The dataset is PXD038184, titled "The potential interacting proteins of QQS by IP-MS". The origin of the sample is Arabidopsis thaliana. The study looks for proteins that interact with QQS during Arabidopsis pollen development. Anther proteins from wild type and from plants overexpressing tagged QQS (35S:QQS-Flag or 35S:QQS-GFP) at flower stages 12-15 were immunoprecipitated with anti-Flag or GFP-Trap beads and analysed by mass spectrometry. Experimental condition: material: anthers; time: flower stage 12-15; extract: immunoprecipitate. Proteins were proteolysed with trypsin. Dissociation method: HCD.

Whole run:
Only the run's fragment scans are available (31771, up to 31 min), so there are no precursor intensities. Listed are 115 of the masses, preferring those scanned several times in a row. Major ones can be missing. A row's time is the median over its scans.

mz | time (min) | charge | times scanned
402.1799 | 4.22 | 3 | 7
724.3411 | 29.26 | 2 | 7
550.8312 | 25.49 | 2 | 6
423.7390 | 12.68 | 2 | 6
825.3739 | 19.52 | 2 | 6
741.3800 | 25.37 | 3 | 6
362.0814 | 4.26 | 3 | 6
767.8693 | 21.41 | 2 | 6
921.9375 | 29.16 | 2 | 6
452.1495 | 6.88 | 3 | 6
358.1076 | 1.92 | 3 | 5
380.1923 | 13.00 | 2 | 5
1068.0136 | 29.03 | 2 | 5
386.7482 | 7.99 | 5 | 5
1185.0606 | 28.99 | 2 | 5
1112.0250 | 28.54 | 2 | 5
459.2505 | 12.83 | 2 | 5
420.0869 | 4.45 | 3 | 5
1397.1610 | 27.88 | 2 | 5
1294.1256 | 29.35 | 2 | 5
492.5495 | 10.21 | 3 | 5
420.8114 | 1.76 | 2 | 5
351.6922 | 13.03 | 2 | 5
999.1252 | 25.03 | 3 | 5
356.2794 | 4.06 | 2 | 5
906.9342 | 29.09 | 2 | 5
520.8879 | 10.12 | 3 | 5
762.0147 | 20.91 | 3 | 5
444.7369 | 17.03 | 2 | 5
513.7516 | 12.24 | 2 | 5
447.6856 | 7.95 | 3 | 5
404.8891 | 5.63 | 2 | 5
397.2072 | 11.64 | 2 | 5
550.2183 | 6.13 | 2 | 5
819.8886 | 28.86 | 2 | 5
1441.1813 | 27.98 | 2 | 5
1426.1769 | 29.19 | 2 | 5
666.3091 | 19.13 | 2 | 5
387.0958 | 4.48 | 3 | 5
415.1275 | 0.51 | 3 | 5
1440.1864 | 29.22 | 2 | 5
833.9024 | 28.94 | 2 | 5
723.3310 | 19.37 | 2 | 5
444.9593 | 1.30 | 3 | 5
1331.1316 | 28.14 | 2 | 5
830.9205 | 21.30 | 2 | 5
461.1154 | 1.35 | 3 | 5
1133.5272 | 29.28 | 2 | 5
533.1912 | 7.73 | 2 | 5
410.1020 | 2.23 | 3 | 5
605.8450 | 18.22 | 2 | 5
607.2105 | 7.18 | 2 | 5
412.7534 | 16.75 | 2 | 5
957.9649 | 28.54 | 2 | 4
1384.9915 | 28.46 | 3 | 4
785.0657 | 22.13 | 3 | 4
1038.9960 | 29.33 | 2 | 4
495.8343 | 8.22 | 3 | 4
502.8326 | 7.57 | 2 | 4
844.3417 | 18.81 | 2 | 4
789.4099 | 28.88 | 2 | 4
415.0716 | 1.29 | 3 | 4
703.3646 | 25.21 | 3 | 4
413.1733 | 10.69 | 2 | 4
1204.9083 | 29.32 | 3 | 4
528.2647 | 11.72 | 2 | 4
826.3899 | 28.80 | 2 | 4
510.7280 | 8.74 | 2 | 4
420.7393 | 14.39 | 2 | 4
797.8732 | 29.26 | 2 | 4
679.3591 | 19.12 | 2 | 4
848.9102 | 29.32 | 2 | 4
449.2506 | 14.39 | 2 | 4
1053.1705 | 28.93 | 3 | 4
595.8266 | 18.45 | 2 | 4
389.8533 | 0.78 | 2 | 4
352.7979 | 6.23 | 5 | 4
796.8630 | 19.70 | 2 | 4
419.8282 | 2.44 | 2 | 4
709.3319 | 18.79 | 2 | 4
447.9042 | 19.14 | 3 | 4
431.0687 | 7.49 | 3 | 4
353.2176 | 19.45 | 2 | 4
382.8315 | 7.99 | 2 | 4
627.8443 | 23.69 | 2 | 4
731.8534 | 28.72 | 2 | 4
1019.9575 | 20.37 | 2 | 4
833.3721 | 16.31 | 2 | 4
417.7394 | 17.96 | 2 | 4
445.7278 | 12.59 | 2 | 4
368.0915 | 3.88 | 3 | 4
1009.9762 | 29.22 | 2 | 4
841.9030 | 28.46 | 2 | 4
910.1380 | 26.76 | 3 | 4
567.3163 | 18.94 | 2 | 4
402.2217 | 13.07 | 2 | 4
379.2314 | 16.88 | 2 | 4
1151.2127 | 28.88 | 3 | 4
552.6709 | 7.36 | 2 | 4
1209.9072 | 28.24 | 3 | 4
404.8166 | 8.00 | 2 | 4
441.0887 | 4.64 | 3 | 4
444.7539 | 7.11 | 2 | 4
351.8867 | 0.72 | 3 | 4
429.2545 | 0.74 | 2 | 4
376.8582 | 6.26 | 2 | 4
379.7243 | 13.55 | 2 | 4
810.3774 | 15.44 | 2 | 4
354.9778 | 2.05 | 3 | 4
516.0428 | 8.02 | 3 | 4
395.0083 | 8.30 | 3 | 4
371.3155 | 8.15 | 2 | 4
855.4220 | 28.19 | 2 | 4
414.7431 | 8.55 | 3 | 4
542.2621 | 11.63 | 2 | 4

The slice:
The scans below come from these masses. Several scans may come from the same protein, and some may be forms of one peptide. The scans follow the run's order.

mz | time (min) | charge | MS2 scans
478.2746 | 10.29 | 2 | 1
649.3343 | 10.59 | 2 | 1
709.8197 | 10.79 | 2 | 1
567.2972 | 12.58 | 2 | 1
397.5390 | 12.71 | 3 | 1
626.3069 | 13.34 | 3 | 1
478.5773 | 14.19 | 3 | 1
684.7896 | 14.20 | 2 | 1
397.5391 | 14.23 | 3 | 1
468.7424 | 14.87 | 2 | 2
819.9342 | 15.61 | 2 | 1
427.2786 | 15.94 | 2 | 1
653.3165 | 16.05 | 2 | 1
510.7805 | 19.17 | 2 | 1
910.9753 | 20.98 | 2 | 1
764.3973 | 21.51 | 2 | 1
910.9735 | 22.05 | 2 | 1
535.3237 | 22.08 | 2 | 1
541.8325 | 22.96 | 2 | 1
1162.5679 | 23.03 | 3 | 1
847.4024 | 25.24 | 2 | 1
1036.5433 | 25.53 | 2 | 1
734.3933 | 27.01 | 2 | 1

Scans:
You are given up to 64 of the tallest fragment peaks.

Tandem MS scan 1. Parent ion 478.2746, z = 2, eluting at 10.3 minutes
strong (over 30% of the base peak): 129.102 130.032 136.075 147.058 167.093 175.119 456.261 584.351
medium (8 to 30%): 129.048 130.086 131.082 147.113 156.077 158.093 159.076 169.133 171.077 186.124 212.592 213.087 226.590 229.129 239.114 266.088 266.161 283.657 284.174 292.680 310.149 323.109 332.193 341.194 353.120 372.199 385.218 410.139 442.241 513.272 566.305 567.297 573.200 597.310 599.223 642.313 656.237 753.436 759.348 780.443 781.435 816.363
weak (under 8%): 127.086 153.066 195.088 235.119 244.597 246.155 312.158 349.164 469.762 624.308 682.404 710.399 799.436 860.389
Call: [Carbamidomethyl]-TGRPQIAR
Estimated confidence: 0.60
Could also be: other 0.40
Protein: Alkaline/neutral invertase CINV1 (CINV1, Q9LQF2) (or a close relative), if the peptide is right
Marked peaks:
mz,ion
175.119,y(1)
246.155,y(2)
584.351,y(5)
292.680,y(5)++
159.076,b(1)
372.199,b(3)
597.310,b(5)
710.399,b(6)
781.435,b(7)
158.093,y(1)-NH3
229.129,y(2)-NH3
780.443,y(7)-NH3
131.082,a(1)
682.404,a(6)
753.436,a(7)
469.762,precursor-NH3++

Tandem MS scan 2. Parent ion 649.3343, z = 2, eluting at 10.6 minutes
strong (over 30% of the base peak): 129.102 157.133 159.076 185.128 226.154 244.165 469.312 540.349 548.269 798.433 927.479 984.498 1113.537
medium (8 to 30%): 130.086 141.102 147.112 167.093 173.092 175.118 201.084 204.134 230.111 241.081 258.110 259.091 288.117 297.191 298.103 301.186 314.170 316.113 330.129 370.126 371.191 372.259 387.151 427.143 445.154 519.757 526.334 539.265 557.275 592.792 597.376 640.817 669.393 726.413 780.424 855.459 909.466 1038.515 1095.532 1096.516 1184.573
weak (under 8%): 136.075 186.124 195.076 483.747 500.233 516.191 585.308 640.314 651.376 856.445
Call: LAE[Carbamidomethyl]EEEAPKPK
Estimated confidence: 0.70
Could also be: other 0.30
Protein: Probable elongation factor 1-gamma 1 (At1g09640, O04487), if the peptide is right
Marked peaks:
mz,ion
147.112,y(1)
244.165,y(2)
372.259,y(3)
469.312,y(4)
540.349,y(5)
669.393,y(6)
798.433,y(7)
927.479,y(8)
1113.537,y(9)
557.275,y(9)++
1184.573,y(10)
592.792,y(10)++
185.128,b(2)
371.191,b(3)
500.233,b(4)
129.102,y(1)-H2O
130.086,y(1)-NH3
226.154,y(2)-H2O
651.376,y(6)-H2O
780.424,y(7)-H2O
909.466,y(8)-H2O
1095.532,y(9)-H2O
1096.516,y(9)-NH3
548.269,y(9)-H2O++
157.133,a(2)
640.817,precursor-NH3++
173.092,int. EA-CO
201.084,int. EA
230.111,int. AE[Carbamidomethyl]-CO
241.081,int. EE-H2O
258.110,int. AE[Carbamidomethyl]
259.091,int. EE
288.117,int. E[Carbamidomethyl]E-CO
297.191,int. APK
298.103,int. E[Carbamidomethyl]E-H2O
316.113,int. E[Carbamidomethyl]E
330.129,int. EEA
387.151,int. AE[Carbamidomethyl]E
427.143,int. E[Carbamidomethyl]EE-H2O
445.154,int. E[Carbamidomethyl]EE
516.191,int. AE[Carbamidomethyl]EE

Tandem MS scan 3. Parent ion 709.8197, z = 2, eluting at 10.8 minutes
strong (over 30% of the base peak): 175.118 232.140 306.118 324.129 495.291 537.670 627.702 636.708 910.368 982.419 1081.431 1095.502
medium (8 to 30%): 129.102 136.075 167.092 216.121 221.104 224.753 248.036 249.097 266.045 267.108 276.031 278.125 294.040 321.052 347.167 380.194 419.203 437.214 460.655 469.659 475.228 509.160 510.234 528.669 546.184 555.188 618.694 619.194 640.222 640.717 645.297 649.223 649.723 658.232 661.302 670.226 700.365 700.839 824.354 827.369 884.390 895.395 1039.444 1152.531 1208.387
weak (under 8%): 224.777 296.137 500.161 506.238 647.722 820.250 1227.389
Call: EH[Carbamidomethyl]ISAYGEGNER
Estimated confidence: 0.70
Could also be: other 0.30
Protein: Glutamine synthetase, chloroplastic/mitochondrial (GLN2, Q43127) (or a close relative), if the peptide is right
Marked peaks:
mz,ion
175.118,y(1)
475.228,y(4)
661.302,y(6)
824.354,y(7)
895.395,y(8)
982.419,y(9)
1095.502,y(10)
645.297,y(11)++
324.129,b(2)
437.214,b(3)
306.118,b(2)-H2O
419.203,b(3)-H2O
506.238,b(4)-H2O
296.137,a(2)
136.075,imm Y

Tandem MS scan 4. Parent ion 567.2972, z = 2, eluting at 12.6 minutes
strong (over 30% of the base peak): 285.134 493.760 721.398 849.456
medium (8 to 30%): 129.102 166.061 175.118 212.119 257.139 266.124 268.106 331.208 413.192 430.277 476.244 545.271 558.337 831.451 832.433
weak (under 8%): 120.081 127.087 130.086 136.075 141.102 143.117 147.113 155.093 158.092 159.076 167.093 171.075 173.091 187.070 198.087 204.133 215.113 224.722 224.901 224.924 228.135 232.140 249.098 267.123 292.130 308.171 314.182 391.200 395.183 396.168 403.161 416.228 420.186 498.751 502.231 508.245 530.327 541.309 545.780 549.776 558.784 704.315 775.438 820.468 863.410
Call: FHQYQVVGR
Estimated confidence: 0.99
Protein: Urease accessory protein G (AT9943_LOCUS8474, A0A7G2EHD2) (or a close relative)
Marked peaks:
mz,ion
175.118,y(1)
232.140,y(2)
331.208,y(3)
430.277,y(4)
558.337,y(5)
721.398,y(6)
849.456,y(7)
493.760,y(8)++
285.134,b(2)
413.192,b(3)
704.315,b(5)
158.092,y(1)-NH3
215.113,y(2)-NH3
314.182,y(3)-NH3
541.309,y(5)-NH3
832.433,y(7)-NH3
267.123,b(2)-H2O
395.183,b(3)-H2O
396.168,b(3)-NH3
257.139,a(2)
558.784,precursor-NH3++
228.135,int. QV
266.124,int. HQ
292.130,int. QY
391.200,int. YQV
420.186,int. QYQ
120.081,imm F
136.075,imm Y

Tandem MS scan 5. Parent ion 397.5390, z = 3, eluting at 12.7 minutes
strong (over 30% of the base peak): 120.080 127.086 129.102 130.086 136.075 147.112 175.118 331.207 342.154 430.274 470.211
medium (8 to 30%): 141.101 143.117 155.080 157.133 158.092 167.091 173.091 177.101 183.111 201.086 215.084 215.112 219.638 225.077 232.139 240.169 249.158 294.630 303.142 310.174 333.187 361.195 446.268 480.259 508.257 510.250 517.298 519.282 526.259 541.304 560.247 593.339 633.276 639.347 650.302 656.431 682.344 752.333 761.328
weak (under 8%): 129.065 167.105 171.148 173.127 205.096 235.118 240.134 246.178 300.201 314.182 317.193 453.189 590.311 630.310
Relative to scan 4, this peptide measures about 57.02 Da heavier. The peaks in common include that scan's y(1), y(2), y(3) and y(4). Moved by the same mass: that scan's b(2) to 342.154, b(3) to 470.211, b(5) to 761.328.
Call: [Carbamidomethyl]-FHQYQVVGR
Estimated confidence: 0.55
Could also be: FH[Carbamidomethyl]QYQVVGR 0.35
These differ only in where the modification sits.
Protein: Urease accessory protein G (AT9943_LOCUS8474, A0A7G2EHD2) (or a close relative)
Marked peaks (first sequence):
mz,ion
175.118,y(1)
232.139,y(2)
331.207,y(3)
430.274,y(4)
205.096,b(1)
342.154,b(2)
470.211,b(3)
633.276,b(4)
761.328,b(5)
158.092,y(1)-NH3
215.112,y(2)-NH3
314.182,y(3)-NH3
541.304,y(5)-NH3
453.189,b(3)-NH3
177.101,a(1)
120.080,imm F
136.075,imm Y

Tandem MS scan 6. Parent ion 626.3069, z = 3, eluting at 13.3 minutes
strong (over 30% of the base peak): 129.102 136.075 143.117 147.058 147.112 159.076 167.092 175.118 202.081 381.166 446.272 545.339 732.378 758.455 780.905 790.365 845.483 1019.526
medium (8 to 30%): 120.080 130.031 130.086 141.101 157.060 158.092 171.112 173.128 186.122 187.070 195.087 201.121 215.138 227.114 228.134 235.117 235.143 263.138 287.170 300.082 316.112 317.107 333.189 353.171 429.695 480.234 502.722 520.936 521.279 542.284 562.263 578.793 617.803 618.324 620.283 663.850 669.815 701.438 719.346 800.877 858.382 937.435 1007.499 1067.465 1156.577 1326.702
Call: SNDPHGLHC[Propionamide]SGGVVLASR
Estimated confidence: 0.90
Protein: V-type proton ATPase subunit E1 (VHA-E1, Q39258)
Marked peaks:
mz,ion
175.118,y(1)
333.189,y(3)
446.272,y(4)
545.339,y(5)
758.455,y(8)
845.483,y(9)
1019.526,y(10)
1156.577,y(11)
578.793,y(11)++
1326.702,y(13)
663.850,y(13)++
732.378,y(14)++
780.905,y(15)++
520.936,y(15)+++
202.081,b(2)
317.107,b(3)
858.382,b(8)
429.695,b(8)++
158.092,y(1)-NH3
300.082,b(3)-NH3
542.284,int. PHGLH

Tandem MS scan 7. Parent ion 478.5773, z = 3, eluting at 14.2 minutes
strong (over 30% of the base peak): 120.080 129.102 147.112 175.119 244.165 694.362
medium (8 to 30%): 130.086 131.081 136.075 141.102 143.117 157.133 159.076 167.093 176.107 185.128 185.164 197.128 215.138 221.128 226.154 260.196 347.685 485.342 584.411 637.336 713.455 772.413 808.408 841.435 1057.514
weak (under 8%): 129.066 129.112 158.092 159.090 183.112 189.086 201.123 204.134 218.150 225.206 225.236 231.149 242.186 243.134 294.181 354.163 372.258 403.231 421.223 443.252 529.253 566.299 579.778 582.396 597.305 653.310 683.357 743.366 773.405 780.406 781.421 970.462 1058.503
Call: KFTSEFPH[Carbamidomethyl]VER
Estimated confidence: 0.85
Could also be: other 0.15
Protein: Probable elongation factor 1-gamma 1 (At1g09640, O04487)
Marked peaks:
mz,ion
175.119,y(1)
403.231,y(3)
597.305,y(4)
694.362,y(5)
347.685,y(5)++
841.435,y(6)
421.223,y(6)++
970.462,y(7)
1057.514,y(8)
529.253,y(8)++
579.778,y(9)++
653.310,y(10)++
158.092,y(1)-NH3
120.080,imm F
129.112,imm R

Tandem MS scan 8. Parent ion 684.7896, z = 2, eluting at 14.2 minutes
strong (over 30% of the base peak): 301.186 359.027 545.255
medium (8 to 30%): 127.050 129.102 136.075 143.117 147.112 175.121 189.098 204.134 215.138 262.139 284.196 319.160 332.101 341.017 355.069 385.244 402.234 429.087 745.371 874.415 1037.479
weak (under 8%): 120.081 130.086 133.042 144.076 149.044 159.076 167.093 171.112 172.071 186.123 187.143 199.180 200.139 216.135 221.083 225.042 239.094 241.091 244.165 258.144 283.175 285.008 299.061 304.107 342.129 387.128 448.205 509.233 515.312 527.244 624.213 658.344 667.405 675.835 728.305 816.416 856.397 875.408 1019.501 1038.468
Call: [Carbamidomethyl]-NC[Carbamidomethyl]YESLPEDGK
Estimated confidence: 0.90
Protein: Flavone 3'-O-methyltransferase 1 (OMT1, Q9FK25)
Marked peaks:
mz,ion
147.112,y(1)
204.134,y(2)
319.160,y(3)
448.205,y(4)
545.255,y(5)
658.344,y(6)
745.371,y(7)
874.415,y(8)
1037.479,y(9)
172.071,b(1)
332.101,b(2)
624.213,b(4)
129.102,y(1)-H2O
130.086,y(1)-NH3
186.123,y(2)-H2O
527.244,y(5)-H2O
856.397,y(8)-H2O
144.076,a(1)
304.107,a(2)
342.129,int. PED
133.042,imm C(cam)
136.075,imm Y

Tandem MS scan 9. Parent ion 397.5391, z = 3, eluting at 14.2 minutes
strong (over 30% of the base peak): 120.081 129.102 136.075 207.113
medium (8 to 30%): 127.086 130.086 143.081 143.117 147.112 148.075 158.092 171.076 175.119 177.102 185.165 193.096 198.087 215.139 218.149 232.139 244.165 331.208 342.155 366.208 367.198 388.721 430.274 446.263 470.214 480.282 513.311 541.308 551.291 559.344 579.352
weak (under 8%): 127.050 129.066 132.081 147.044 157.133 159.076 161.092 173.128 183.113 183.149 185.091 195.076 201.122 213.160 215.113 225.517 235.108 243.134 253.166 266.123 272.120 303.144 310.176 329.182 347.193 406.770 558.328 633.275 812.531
Call: [Carbamidomethyl]-FHQYQVVGR
Estimated confidence: 0.40
Could also be: FH[Carbamidomethyl]QYQVVGR 0.35; other 0.25
These differ only in where the modification sits.
Protein: Urease accessory protein G (AT9943_LOCUS8474, A0A7G2EHD2) (or a close relative), if the peptide is right
Marked peaks (first sequence):
mz,ion
175.119,y(1)
232.139,y(2)
331.208,y(3)
430.274,y(4)
558.328,y(5)
342.155,b(2)
470.214,b(3)
633.275,b(4)
158.092,y(1)-NH3
215.113,y(2)-NH3
541.308,y(5)-NH3
177.102,a(1)
120.081,imm F
136.075,imm Y

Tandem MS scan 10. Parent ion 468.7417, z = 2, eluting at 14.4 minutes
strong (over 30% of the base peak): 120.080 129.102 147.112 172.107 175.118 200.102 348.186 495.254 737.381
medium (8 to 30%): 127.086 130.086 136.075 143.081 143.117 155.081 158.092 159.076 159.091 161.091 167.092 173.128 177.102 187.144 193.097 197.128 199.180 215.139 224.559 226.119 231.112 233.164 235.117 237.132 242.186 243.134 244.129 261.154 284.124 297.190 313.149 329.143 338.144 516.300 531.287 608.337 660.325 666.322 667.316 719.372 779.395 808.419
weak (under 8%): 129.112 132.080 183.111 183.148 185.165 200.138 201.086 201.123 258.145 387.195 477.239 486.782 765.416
Call: [Carbamidomethyl]-AAEIFSNK
Estimated confidence: 0.85
Could also be: other 0.15
Protein: Glutamine synthetase, chloroplastic/mitochondrial (GLN2, Q43127)
Marked peaks:
mz,ion
147.112,y(1)
261.154,y(2)
348.186,y(3)
495.254,y(4)
608.337,y(5)
737.381,y(6)
808.419,y(7)
200.102,b(2)
329.143,b(3)
129.102,y(1)-H2O
130.086,y(1)-NH3
244.129,y(2)-NH3
477.239,y(4)-H2O
719.372,y(6)-H2O
172.107,a(2)
201.086,int. AE
215.139,int. EI-CO
243.134,int. EI
120.080,imm F

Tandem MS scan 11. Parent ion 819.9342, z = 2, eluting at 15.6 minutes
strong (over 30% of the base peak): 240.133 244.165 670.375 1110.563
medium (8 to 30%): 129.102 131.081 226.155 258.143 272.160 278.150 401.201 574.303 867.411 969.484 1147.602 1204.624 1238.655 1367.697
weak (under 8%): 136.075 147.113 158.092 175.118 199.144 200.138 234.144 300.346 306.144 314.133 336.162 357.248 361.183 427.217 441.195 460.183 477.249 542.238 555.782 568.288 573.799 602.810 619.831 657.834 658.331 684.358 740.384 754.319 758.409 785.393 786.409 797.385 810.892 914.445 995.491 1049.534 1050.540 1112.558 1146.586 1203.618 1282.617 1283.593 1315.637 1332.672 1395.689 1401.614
Call: [Carbamidomethyl]-TIEKPVEDPSELPK
Estimated confidence: 0.65
Could also be: other 0.35
Protein: Glutamine synthetase, chloroplastic/mitochondrial (GLN2, Q43127), if the peptide is right
Marked peaks:
mz,ion
147.113,y(1)
244.165,y(2)
357.248,y(3)
670.375,y(6)
785.393,y(7)
914.445,y(8)
1110.563,y(10)
555.782,y(10)++
1238.655,y(11)
619.831,y(11)++
1367.697,y(12)
684.358,y(12)++
272.160,b(2)
401.201,b(3)
969.484,b(8)
1282.617,b(11)
1395.689,b(12)
129.102,y(1)-H2O
226.155,y(2)-H2O
995.491,y(9)-H2O
568.288,b(10)-H2O++
131.081,a(1)
240.133,int. EK-H2O
258.143,int. EK
314.133,int. PSE
427.217,int. PSEL
441.195,int. PVED

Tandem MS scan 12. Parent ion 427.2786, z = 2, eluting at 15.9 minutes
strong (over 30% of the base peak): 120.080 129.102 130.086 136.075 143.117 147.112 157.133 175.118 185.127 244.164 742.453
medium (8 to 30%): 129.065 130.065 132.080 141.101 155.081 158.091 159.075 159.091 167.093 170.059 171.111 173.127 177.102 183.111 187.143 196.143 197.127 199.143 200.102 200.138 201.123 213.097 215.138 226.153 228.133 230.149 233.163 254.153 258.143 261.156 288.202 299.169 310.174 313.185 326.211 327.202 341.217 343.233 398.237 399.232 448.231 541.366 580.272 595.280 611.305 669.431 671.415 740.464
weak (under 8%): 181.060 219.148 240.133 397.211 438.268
Call: IAQVVVPK
Estimated confidence: 0.98
Protein: Acyl-CoA hydrolase 2 (ACH2, F4HU51)
Marked peaks:
mz,ion
147.112,y(1)
244.164,y(2)
343.233,y(3)
541.366,y(5)
669.431,y(6)
740.464,y(7)
185.127,b(2)
313.185,b(3)
129.102,y(1)-H2O
130.086,y(1)-NH3
226.153,y(2)-H2O
157.133,a(2)
299.169,int. AQV
327.202,int. QVV
398.237,int. AQVV

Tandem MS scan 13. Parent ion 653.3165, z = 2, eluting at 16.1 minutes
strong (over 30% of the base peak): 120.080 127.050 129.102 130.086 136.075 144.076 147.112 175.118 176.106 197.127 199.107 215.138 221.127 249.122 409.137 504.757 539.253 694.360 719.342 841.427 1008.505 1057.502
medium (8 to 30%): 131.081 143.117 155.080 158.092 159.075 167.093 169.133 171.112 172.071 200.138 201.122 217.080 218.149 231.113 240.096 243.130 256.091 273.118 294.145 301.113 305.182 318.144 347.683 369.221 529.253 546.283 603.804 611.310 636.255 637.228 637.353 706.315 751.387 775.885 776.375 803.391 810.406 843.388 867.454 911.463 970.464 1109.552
Against scan 7, this peptide measures about 128.09 Da lighter. The peaks in common include that scan's y(1), y(5), y(5)++, y(6), y(7), y(8) and y(8)++.
Call: FTSEFPH[Carbamidomethyl]VER
Estimated confidence: 0.50
Could also be: FTSEFPHVE[Carbamidomethyl]R 0.25; other 0.25
These differ only in where the modification sits.
Protein: Probable elongation factor 1-gamma 1 (At1g09640, O04487), if the peptide is right
Marked peaks (first sequence):
mz,ion
175.118,y(1)
694.360,y(5)
347.683,y(5)++
841.427,y(6)
970.464,y(7)
1057.502,y(8)
529.253,y(8)++
249.122,b(2)
158.092,y(1)-NH3
231.113,b(2)-H2O
318.144,b(3)-H2O
221.127,a(2)
120.080,imm F

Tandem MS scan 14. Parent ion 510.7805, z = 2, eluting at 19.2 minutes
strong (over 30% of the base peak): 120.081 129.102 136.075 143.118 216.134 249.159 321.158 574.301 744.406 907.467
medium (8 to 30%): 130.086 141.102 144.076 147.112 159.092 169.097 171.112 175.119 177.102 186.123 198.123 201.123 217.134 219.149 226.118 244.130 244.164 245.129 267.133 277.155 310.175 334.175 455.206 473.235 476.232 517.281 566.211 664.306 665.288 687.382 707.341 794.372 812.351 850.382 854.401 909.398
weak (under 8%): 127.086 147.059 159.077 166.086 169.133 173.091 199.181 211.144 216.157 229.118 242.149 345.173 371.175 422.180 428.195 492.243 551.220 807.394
Call: IYGLGPVC[Propionamide]K
Estimated confidence: 0.90
Protein: Flavone 3'-O-methyltransferase 1 (OMT1, Q9FK25)
Marked peaks:
mz,ion
147.112,y(1)
321.158,y(2)
517.281,y(4)
574.301,y(5)
687.382,y(6)
744.406,y(7)
907.467,y(8)
277.155,b(2)
334.175,b(3)
129.102,y(1)-H2O
130.086,y(1)-NH3
249.159,a(2)
371.175,int. PVC[Propionamide]
428.195,int. GPVC[Propionamide]
136.075,imm Y

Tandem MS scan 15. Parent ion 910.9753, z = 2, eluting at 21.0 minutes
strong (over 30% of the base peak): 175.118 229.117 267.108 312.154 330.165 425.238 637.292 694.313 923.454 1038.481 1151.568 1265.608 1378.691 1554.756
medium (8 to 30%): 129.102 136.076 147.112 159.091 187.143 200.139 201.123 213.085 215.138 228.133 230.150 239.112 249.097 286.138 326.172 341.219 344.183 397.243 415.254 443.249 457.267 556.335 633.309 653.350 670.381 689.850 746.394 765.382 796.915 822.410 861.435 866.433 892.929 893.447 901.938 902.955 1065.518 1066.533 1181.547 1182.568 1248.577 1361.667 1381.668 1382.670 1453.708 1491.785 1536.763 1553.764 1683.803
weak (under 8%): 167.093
Call: VETLLNLDTKPYSD[Carbamidomethyl]R
Estimated confidence: 0.40
Could also be: VETLLNLD[Carbamidomethyl]TKPYSDR 0.30; other 0.30
These differ only in where the modification sits.
Protein: Glutamine synthetase, chloroplastic/mitochondrial (GLN2, Q43127), if the peptide is right
Marked peaks (first sequence):
mz,ion
175.118,y(1)
694.313,y(5)
822.410,y(6)
923.454,y(7)
1038.481,y(8)
1151.568,y(9)
1265.608,y(10)
633.309,y(10)++
1378.691,y(11)
689.850,y(11)++
1491.785,y(12)
746.394,y(12)++
796.915,y(13)++
861.435,y(14)++
229.117,b(2)
330.165,b(3)
443.249,b(4)
556.335,b(5)
670.381,b(6)
1248.577,y(10)-NH3
1361.667,y(11)-NH3
312.154,b(3)-H2O
425.238,b(4)-H2O
653.350,b(6)-NH3
201.123,a(2)
415.254,a(4)
187.143,int. TL-CO
200.139,int. LN-CO
215.138,int. TL
228.133,int. LN
230.150,int. TK
326.172,int. ETL-H2O
341.219,int. LLN
344.183,int. ETL
457.267,int. ETLL
136.076,imm Y

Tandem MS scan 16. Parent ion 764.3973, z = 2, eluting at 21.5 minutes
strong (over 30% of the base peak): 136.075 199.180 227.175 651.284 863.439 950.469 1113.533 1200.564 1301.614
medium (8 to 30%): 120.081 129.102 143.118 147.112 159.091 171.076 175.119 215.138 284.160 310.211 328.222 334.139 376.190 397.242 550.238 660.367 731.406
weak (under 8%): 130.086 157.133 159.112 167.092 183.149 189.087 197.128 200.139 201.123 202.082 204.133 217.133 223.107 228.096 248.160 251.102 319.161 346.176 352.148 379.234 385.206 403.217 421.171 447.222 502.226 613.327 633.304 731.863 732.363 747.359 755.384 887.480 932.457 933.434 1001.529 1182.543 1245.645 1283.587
Call: LLTSYSVLTC[Propionamide]SNR
Estimated confidence: 0.75
Could also be: other 0.25
Protein: Flavone 3'-O-methyltransferase 1 (OMT1, Q9FK25), if the peptide is right
Marked peaks:
mz,ion
175.119,y(1)
376.190,y(3)
550.238,y(4)
651.284,y(5)
863.439,y(7)
950.469,y(8)
1113.533,y(9)
1200.564,y(10)
1301.614,y(11)
227.175,b(2)
328.222,b(3)
932.457,y(8)-H2O
933.434,y(8)-NH3
1182.543,y(10)-H2O
310.211,b(3)-H2O
397.242,b(4)-H2O
199.180,a(2)
755.384,precursor-H2O++
171.076,int. TS-H2O
189.087,int. TS
197.128,int. LT-H2O
202.082,int. SN
215.138,int. LT
223.107,int. SY-CO
251.102,int. SY
334.139,int. TSY-H2O
352.148,int. TSY
136.075,imm Y

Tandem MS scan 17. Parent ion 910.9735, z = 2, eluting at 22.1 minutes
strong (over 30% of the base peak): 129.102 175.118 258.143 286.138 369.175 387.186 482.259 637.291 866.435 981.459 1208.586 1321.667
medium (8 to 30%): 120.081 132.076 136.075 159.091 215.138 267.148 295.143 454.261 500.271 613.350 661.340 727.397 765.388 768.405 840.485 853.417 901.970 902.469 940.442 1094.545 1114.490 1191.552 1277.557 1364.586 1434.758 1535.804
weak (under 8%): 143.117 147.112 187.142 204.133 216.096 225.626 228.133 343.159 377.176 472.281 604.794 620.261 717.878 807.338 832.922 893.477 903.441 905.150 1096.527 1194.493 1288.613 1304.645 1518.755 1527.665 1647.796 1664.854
Call: [Carbamidomethyl]-VETLLNLDTKPYSDR
Estimated confidence: 0.85
Could also be: other 0.15
Protein: Glutamine synthetase, chloroplastic/mitochondrial (GLN2, Q43127)
Marked peaks:
mz,ion
175.118,y(1)
377.176,y(3)
637.291,y(5)
765.388,y(6)
866.435,y(7)
981.459,y(8)
1094.545,y(9)
1208.586,y(10)
604.794,y(10)++
1321.667,y(11)
661.340,y(11)++
1434.758,y(12)
717.878,y(12)++
1535.804,y(13)
768.405,y(13)++
1664.854,y(14)
832.922,y(14)++
286.138,b(2)
387.186,b(3)
500.271,b(4)
613.350,b(5)
727.397,b(6)
840.485,b(7)
620.261,y(5)-NH3
1191.552,y(10)-NH3
1304.645,y(11)-NH3
1518.755,y(13)-NH3
1647.796,y(14)-NH3
369.175,b(3)-H2O
482.259,b(4)-H2O
129.102,a(1)
258.143,a(2)
901.970,precursor-H2O++
902.469,precursor-NH3++
187.142,int. TL-CO
215.138,int. TL
228.133,int. LN
343.159,int. NLD
136.075,imm Y

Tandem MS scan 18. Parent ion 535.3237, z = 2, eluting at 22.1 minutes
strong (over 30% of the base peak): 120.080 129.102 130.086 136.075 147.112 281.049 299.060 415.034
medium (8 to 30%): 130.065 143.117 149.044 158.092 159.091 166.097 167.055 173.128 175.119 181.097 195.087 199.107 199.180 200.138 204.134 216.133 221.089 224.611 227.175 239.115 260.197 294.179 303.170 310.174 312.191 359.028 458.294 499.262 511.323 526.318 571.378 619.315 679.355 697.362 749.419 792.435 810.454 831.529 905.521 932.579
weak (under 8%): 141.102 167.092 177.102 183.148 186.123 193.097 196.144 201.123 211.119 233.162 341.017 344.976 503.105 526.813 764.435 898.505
Call: HTFLPTLIK
Estimated confidence: 0.99
Protein: Lipoamide acyltransferase component of branched-chain alpha-keto acid dehydrogenase complex, mitochondrial (BCE2, Q9M7Z1)
Marked peaks:
mz,ion
147.112,y(1)
260.197,y(2)
571.378,y(5)
831.529,y(7)
932.579,y(8)
239.115,b(2)
499.262,b(4)
697.362,b(6)
810.454,b(7)
129.102,y(1)-H2O
130.086,y(1)-NH3
679.355,b(6)-H2O
792.435,b(7)-H2O
905.521,b(8)-H2O
211.119,a(2)
526.318,precursor-H2O++
526.813,precursor-NH3++
294.179,int. LPT-H2O
312.191,int. LPT
120.080,imm F

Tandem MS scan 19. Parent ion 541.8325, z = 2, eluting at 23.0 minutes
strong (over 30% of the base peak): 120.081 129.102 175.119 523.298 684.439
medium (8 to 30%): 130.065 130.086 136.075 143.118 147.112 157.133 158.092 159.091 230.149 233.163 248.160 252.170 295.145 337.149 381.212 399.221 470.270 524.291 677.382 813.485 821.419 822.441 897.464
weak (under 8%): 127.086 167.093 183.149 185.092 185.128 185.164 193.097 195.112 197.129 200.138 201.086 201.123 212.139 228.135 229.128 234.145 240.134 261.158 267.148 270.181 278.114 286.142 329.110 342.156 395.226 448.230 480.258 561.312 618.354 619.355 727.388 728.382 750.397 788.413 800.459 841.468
Call: [Formyl]-LKEPSVLLR
Estimated confidence: 0.35
Could also be: other 0.65
Protein: V-type proton ATPase subunit E1 (VHA-E1, Q39258) (or a close relative), if the peptide is right
Marked peaks:
mz,ion
175.119,y(1)
684.439,y(6)
813.485,y(7)
270.181,b(2)
399.221,b(3)
158.092,y(1)-NH3
252.170,b(2)-H2O
381.212,b(3)-H2O

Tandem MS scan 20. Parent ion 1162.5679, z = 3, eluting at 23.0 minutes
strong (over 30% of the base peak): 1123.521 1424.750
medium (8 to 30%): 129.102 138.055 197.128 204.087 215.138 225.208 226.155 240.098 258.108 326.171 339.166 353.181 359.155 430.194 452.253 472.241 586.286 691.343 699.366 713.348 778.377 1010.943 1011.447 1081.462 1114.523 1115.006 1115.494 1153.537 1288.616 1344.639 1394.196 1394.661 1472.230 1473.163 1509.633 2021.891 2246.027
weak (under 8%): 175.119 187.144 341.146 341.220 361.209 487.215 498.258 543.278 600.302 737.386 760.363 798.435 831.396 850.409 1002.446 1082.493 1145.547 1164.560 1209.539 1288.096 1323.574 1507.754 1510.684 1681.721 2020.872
Call: ITEQAGVVLTLDPKPIEGDWNGAGC[Propionamide]HTNYSTK
Estimated confidence: 0.70
Could also be: other 0.30
Protein: Glutamine synthetase, chloroplastic/mitochondrial (GLN2, Q43127), if the peptide is right
Marked peaks:
mz,ion
498.258,y(4)
713.348,y(6)
850.409,y(7)
1081.462,y(9)
1209.539,y(11)
1323.574,y(12)
1509.633,y(13)
1681.721,y(15)
2020.872,y(18)
1010.943,y(18)++
2246.027,y(20)
1123.521,y(20)++
1288.096,y(23)++
1344.639,y(24)++
1394.196,y(25)++
1472.230,y(27)++
1507.754,y(28)++
215.138,b(2)
472.241,b(4)
543.278,b(5)
600.302,b(6)
699.366,b(7)
798.435,b(8)
129.102,y(1)-H2O
1002.446,y(18)-NH3++
1114.523,y(20)-H2O++
1115.006,y(20)-NH3++
197.128,b(2)-H2O
326.171,b(3)-H2O
187.144,a(2)
226.155,int. PK
240.098,int. EQ-H2O
258.108,int. EQ
341.146,int. TEQ-H2O
359.155,int. TEQ
430.194,int. TEQA
1011.447,y(18)++ isotope
2021.891,y(18) isotope

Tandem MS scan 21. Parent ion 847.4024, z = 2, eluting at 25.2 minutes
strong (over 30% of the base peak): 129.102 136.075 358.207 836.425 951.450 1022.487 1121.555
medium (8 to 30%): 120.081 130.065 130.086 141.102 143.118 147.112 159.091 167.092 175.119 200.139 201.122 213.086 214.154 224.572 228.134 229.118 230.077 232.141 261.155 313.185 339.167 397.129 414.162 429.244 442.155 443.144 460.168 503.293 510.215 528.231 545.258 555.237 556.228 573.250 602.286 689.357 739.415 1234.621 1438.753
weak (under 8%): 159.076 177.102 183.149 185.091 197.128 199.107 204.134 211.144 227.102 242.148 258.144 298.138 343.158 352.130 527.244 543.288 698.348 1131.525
Call: ETDNIVADFGESAIGR
Estimated confidence: 0.99
Protein: Alkaline/neutral invertase CINV1 (CINV1, Q9LQF2)
Marked peaks:
mz,ion
175.119,y(1)
232.141,y(2)
503.293,y(5)
689.357,y(7)
836.425,y(8)
951.450,y(9)
1022.487,y(10)
1121.555,y(11)
460.168,b(4)
573.250,b(5)
213.086,b(2)-H2O
442.155,b(4)-H2O
443.144,b(4)-NH3
555.237,b(5)-H2O
556.228,b(5)-NH3
545.258,a(5)
159.076,int. SA
200.139,int. NI-CO
228.134,int. NI
230.077,int. DN
242.148,int. AIG
343.158,int. DNI
120.081,imm F

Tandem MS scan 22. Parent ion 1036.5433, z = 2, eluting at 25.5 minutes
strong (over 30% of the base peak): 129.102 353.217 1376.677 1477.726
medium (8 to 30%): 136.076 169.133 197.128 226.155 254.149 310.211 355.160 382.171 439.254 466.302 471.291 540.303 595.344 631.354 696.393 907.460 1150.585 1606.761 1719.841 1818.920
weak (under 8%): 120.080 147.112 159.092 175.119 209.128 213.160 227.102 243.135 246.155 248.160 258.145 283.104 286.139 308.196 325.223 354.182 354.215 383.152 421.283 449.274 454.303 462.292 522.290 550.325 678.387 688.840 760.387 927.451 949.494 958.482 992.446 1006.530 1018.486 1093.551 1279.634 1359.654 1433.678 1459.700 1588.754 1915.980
Call: [Carbamidomethyl]-VPVLETPEGSVFESNAIAR
Estimated confidence: 0.85
Could also be: other 0.15
Protein: Probable elongation factor 1-gamma 1 (At1g09640, O04487)
Marked peaks:
mz,ion
175.119,y(1)
246.155,y(2)
631.354,y(6)
760.387,y(7)
907.460,y(8)
1006.530,y(9)
1093.551,y(10)
1150.585,y(11)
1279.634,y(12)
1376.677,y(13)
688.840,y(13)++
1477.726,y(14)
1606.761,y(15)
1719.841,y(16)
1818.920,y(17)
1915.980,y(18)
958.482,y(18)++
254.149,b(2)
353.217,b(3)
466.302,b(4)
595.344,b(5)
696.393,b(6)
1359.654,y(13)-NH3
1459.700,y(14)-H2O
1588.754,y(15)-H2O
949.494,y(18)-H2O++
678.387,b(6)-H2O
129.102,a(1)
226.155,a(2)
325.223,a(3)
169.133,int. PV-CO
197.128,int. PV
213.160,int. VL
227.102,int. PE
243.135,int. LE
310.211,int. PVL
439.254,int. PVLE
540.303,int. PVLET
120.080,imm F

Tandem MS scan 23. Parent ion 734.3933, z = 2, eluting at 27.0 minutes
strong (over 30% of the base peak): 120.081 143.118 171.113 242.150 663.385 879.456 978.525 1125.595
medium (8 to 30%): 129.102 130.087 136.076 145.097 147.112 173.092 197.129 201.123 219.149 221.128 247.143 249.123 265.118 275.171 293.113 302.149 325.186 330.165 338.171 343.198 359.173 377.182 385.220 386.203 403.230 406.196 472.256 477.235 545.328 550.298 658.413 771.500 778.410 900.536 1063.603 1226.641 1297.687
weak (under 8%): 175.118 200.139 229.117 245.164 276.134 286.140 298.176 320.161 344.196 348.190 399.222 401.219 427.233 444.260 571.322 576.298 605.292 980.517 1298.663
Call: GIATFVTDLFQGAK
Estimated confidence: 0.99
Protein: Dirigent protein 6 (DIR6, Q9SUQ8)
Marked peaks:
mz,ion
147.112,y(1)
275.171,y(3)
403.230,y(4)
550.298,y(5)
663.385,y(6)
778.410,y(7)
879.456,y(8)
978.525,y(9)
1125.595,y(10)
1226.641,y(11)
1297.687,y(12)
171.113,b(2)
242.150,b(3)
343.198,b(4)
129.102,y(1)-H2O
130.087,y(1)-NH3
200.139,y(2)-H2O
201.123,y(2)-NH3
385.220,y(4)-H2O
386.203,y(4)-NH3
325.186,b(4)-H2O
472.256,b(5)-H2O
571.322,b(6)-H2O
143.118,a(2)
145.097,int. AT-CO
173.092,int. AT
219.149,int. FV-CO
221.128,int. TF-CO
229.117,int. DL
247.143,int. FV
249.123,int. TF
276.134,int. FQ
302.149,int. ATF-H2O
320.161,int. ATF
330.165,int. TDL
348.190,int. TFV
477.235,int. TDLF
120.081,imm F

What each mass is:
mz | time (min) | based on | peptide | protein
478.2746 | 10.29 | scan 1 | [Carbamidomethyl]-TGRPQIAR (uncertain) | CINV1 (or a close relative), if the peptide is right
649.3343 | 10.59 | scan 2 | LAE[Carbamidomethyl]EEEAPKPK (uncertain) | At1g09640, if the peptide is right
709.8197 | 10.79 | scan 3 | EH[Carbamidomethyl]ISAYGEGNER (uncertain) | GLN2 (or a close relative), if the peptide is right
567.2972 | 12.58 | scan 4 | FHQYQVVGR | Urease accessory protein G (A0A7G2EHD2) (or a close relative)
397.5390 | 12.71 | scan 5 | [Carbamidomethyl]-FHQYQVVGR (site uncertain) | Urease accessory protein G (A0A7G2EHD2) (or a close relative)
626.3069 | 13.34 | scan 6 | SNDPHGLHC[Propionamide]SGGVVLASR | VHA-E1
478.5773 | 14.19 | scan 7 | KFTSEFPH[Carbamidomethyl]VER | At1g09640
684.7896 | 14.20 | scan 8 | [Carbamidomethyl]-NC[Carbamidomethyl]YESLPEDGK | OMT1
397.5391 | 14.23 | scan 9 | [Carbamidomethyl]-FHQYQVVGR (only a guess) | Urease accessory protein G (A0A7G2EHD2) (or a close relative), if the peptide is right
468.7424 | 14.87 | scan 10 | [Carbamidomethyl]-AAEIFSNK | GLN2
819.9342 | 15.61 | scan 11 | [Carbamidomethyl]-TIEKPVEDPSELPK (uncertain) | GLN2, if the peptide is right
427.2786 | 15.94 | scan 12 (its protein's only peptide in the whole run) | IAQVVVPK | ACH2 (rests on one peptide)
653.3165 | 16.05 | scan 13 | FTSEFPH[Carbamidomethyl]VER (uncertain) | At1g09640, if the peptide is right
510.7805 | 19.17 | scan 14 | IYGLGPVC[Propionamide]K | OMT1
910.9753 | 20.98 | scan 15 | VETLLNLDTKPYSD[Carbamidomethyl]R (only a guess) | GLN2, if the peptide is right
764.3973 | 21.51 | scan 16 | LLTSYSVLTC[Propionamide]SNR (uncertain) | OMT1, if the peptide is right
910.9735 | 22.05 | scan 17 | [Carbamidomethyl]-VETLLNLDTKPYSDR | GLN2
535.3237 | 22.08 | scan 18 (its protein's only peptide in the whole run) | HTFLPTLIK | BCE2 (rests on one peptide)
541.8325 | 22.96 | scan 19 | [Formyl]-LKEPSVLLR (only a guess) | VHA-E1 (or a close relative), if the peptide is right
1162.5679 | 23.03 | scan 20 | ITEQAGVVLTLDPKPIEGDWNGAGC[Propionamide]HTNYSTK (uncertain) | GLN2, if the peptide is right
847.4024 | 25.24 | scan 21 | ETDNIVADFGESAIGR | CINV1
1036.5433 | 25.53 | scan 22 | [Carbamidomethyl]-VPVLETPEGSVFESNAIAR | At1g09640
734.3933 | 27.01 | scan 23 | GIATFVTDLFQGAK | DIR6

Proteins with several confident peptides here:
- Scans 7 and 22: 2 peptides of Probable elongation factor 1-gamma 1 (At1g09640, O04487). These scans cover residues 54-72 and 178-188 of its 414 residues. Scans 2 and 13 may belong here too.
- Scans 8 and 14: 2 peptides of Flavone 3'-O-methyltransferase 1 (OMT1, Q9FK25). These scans cover residues 103-111 and 280-290 of its 363 residues. Scan 16 may belong here too.
- Scans 10 and 17: 2 peptides of Glutamine synthetase, chloroplastic/mitochondrial (GLN2, Q43127). These scans cover residues 62-76 and 168-175 of its 430 residues. Scans 3, 11, 15 and 20 may belong here too.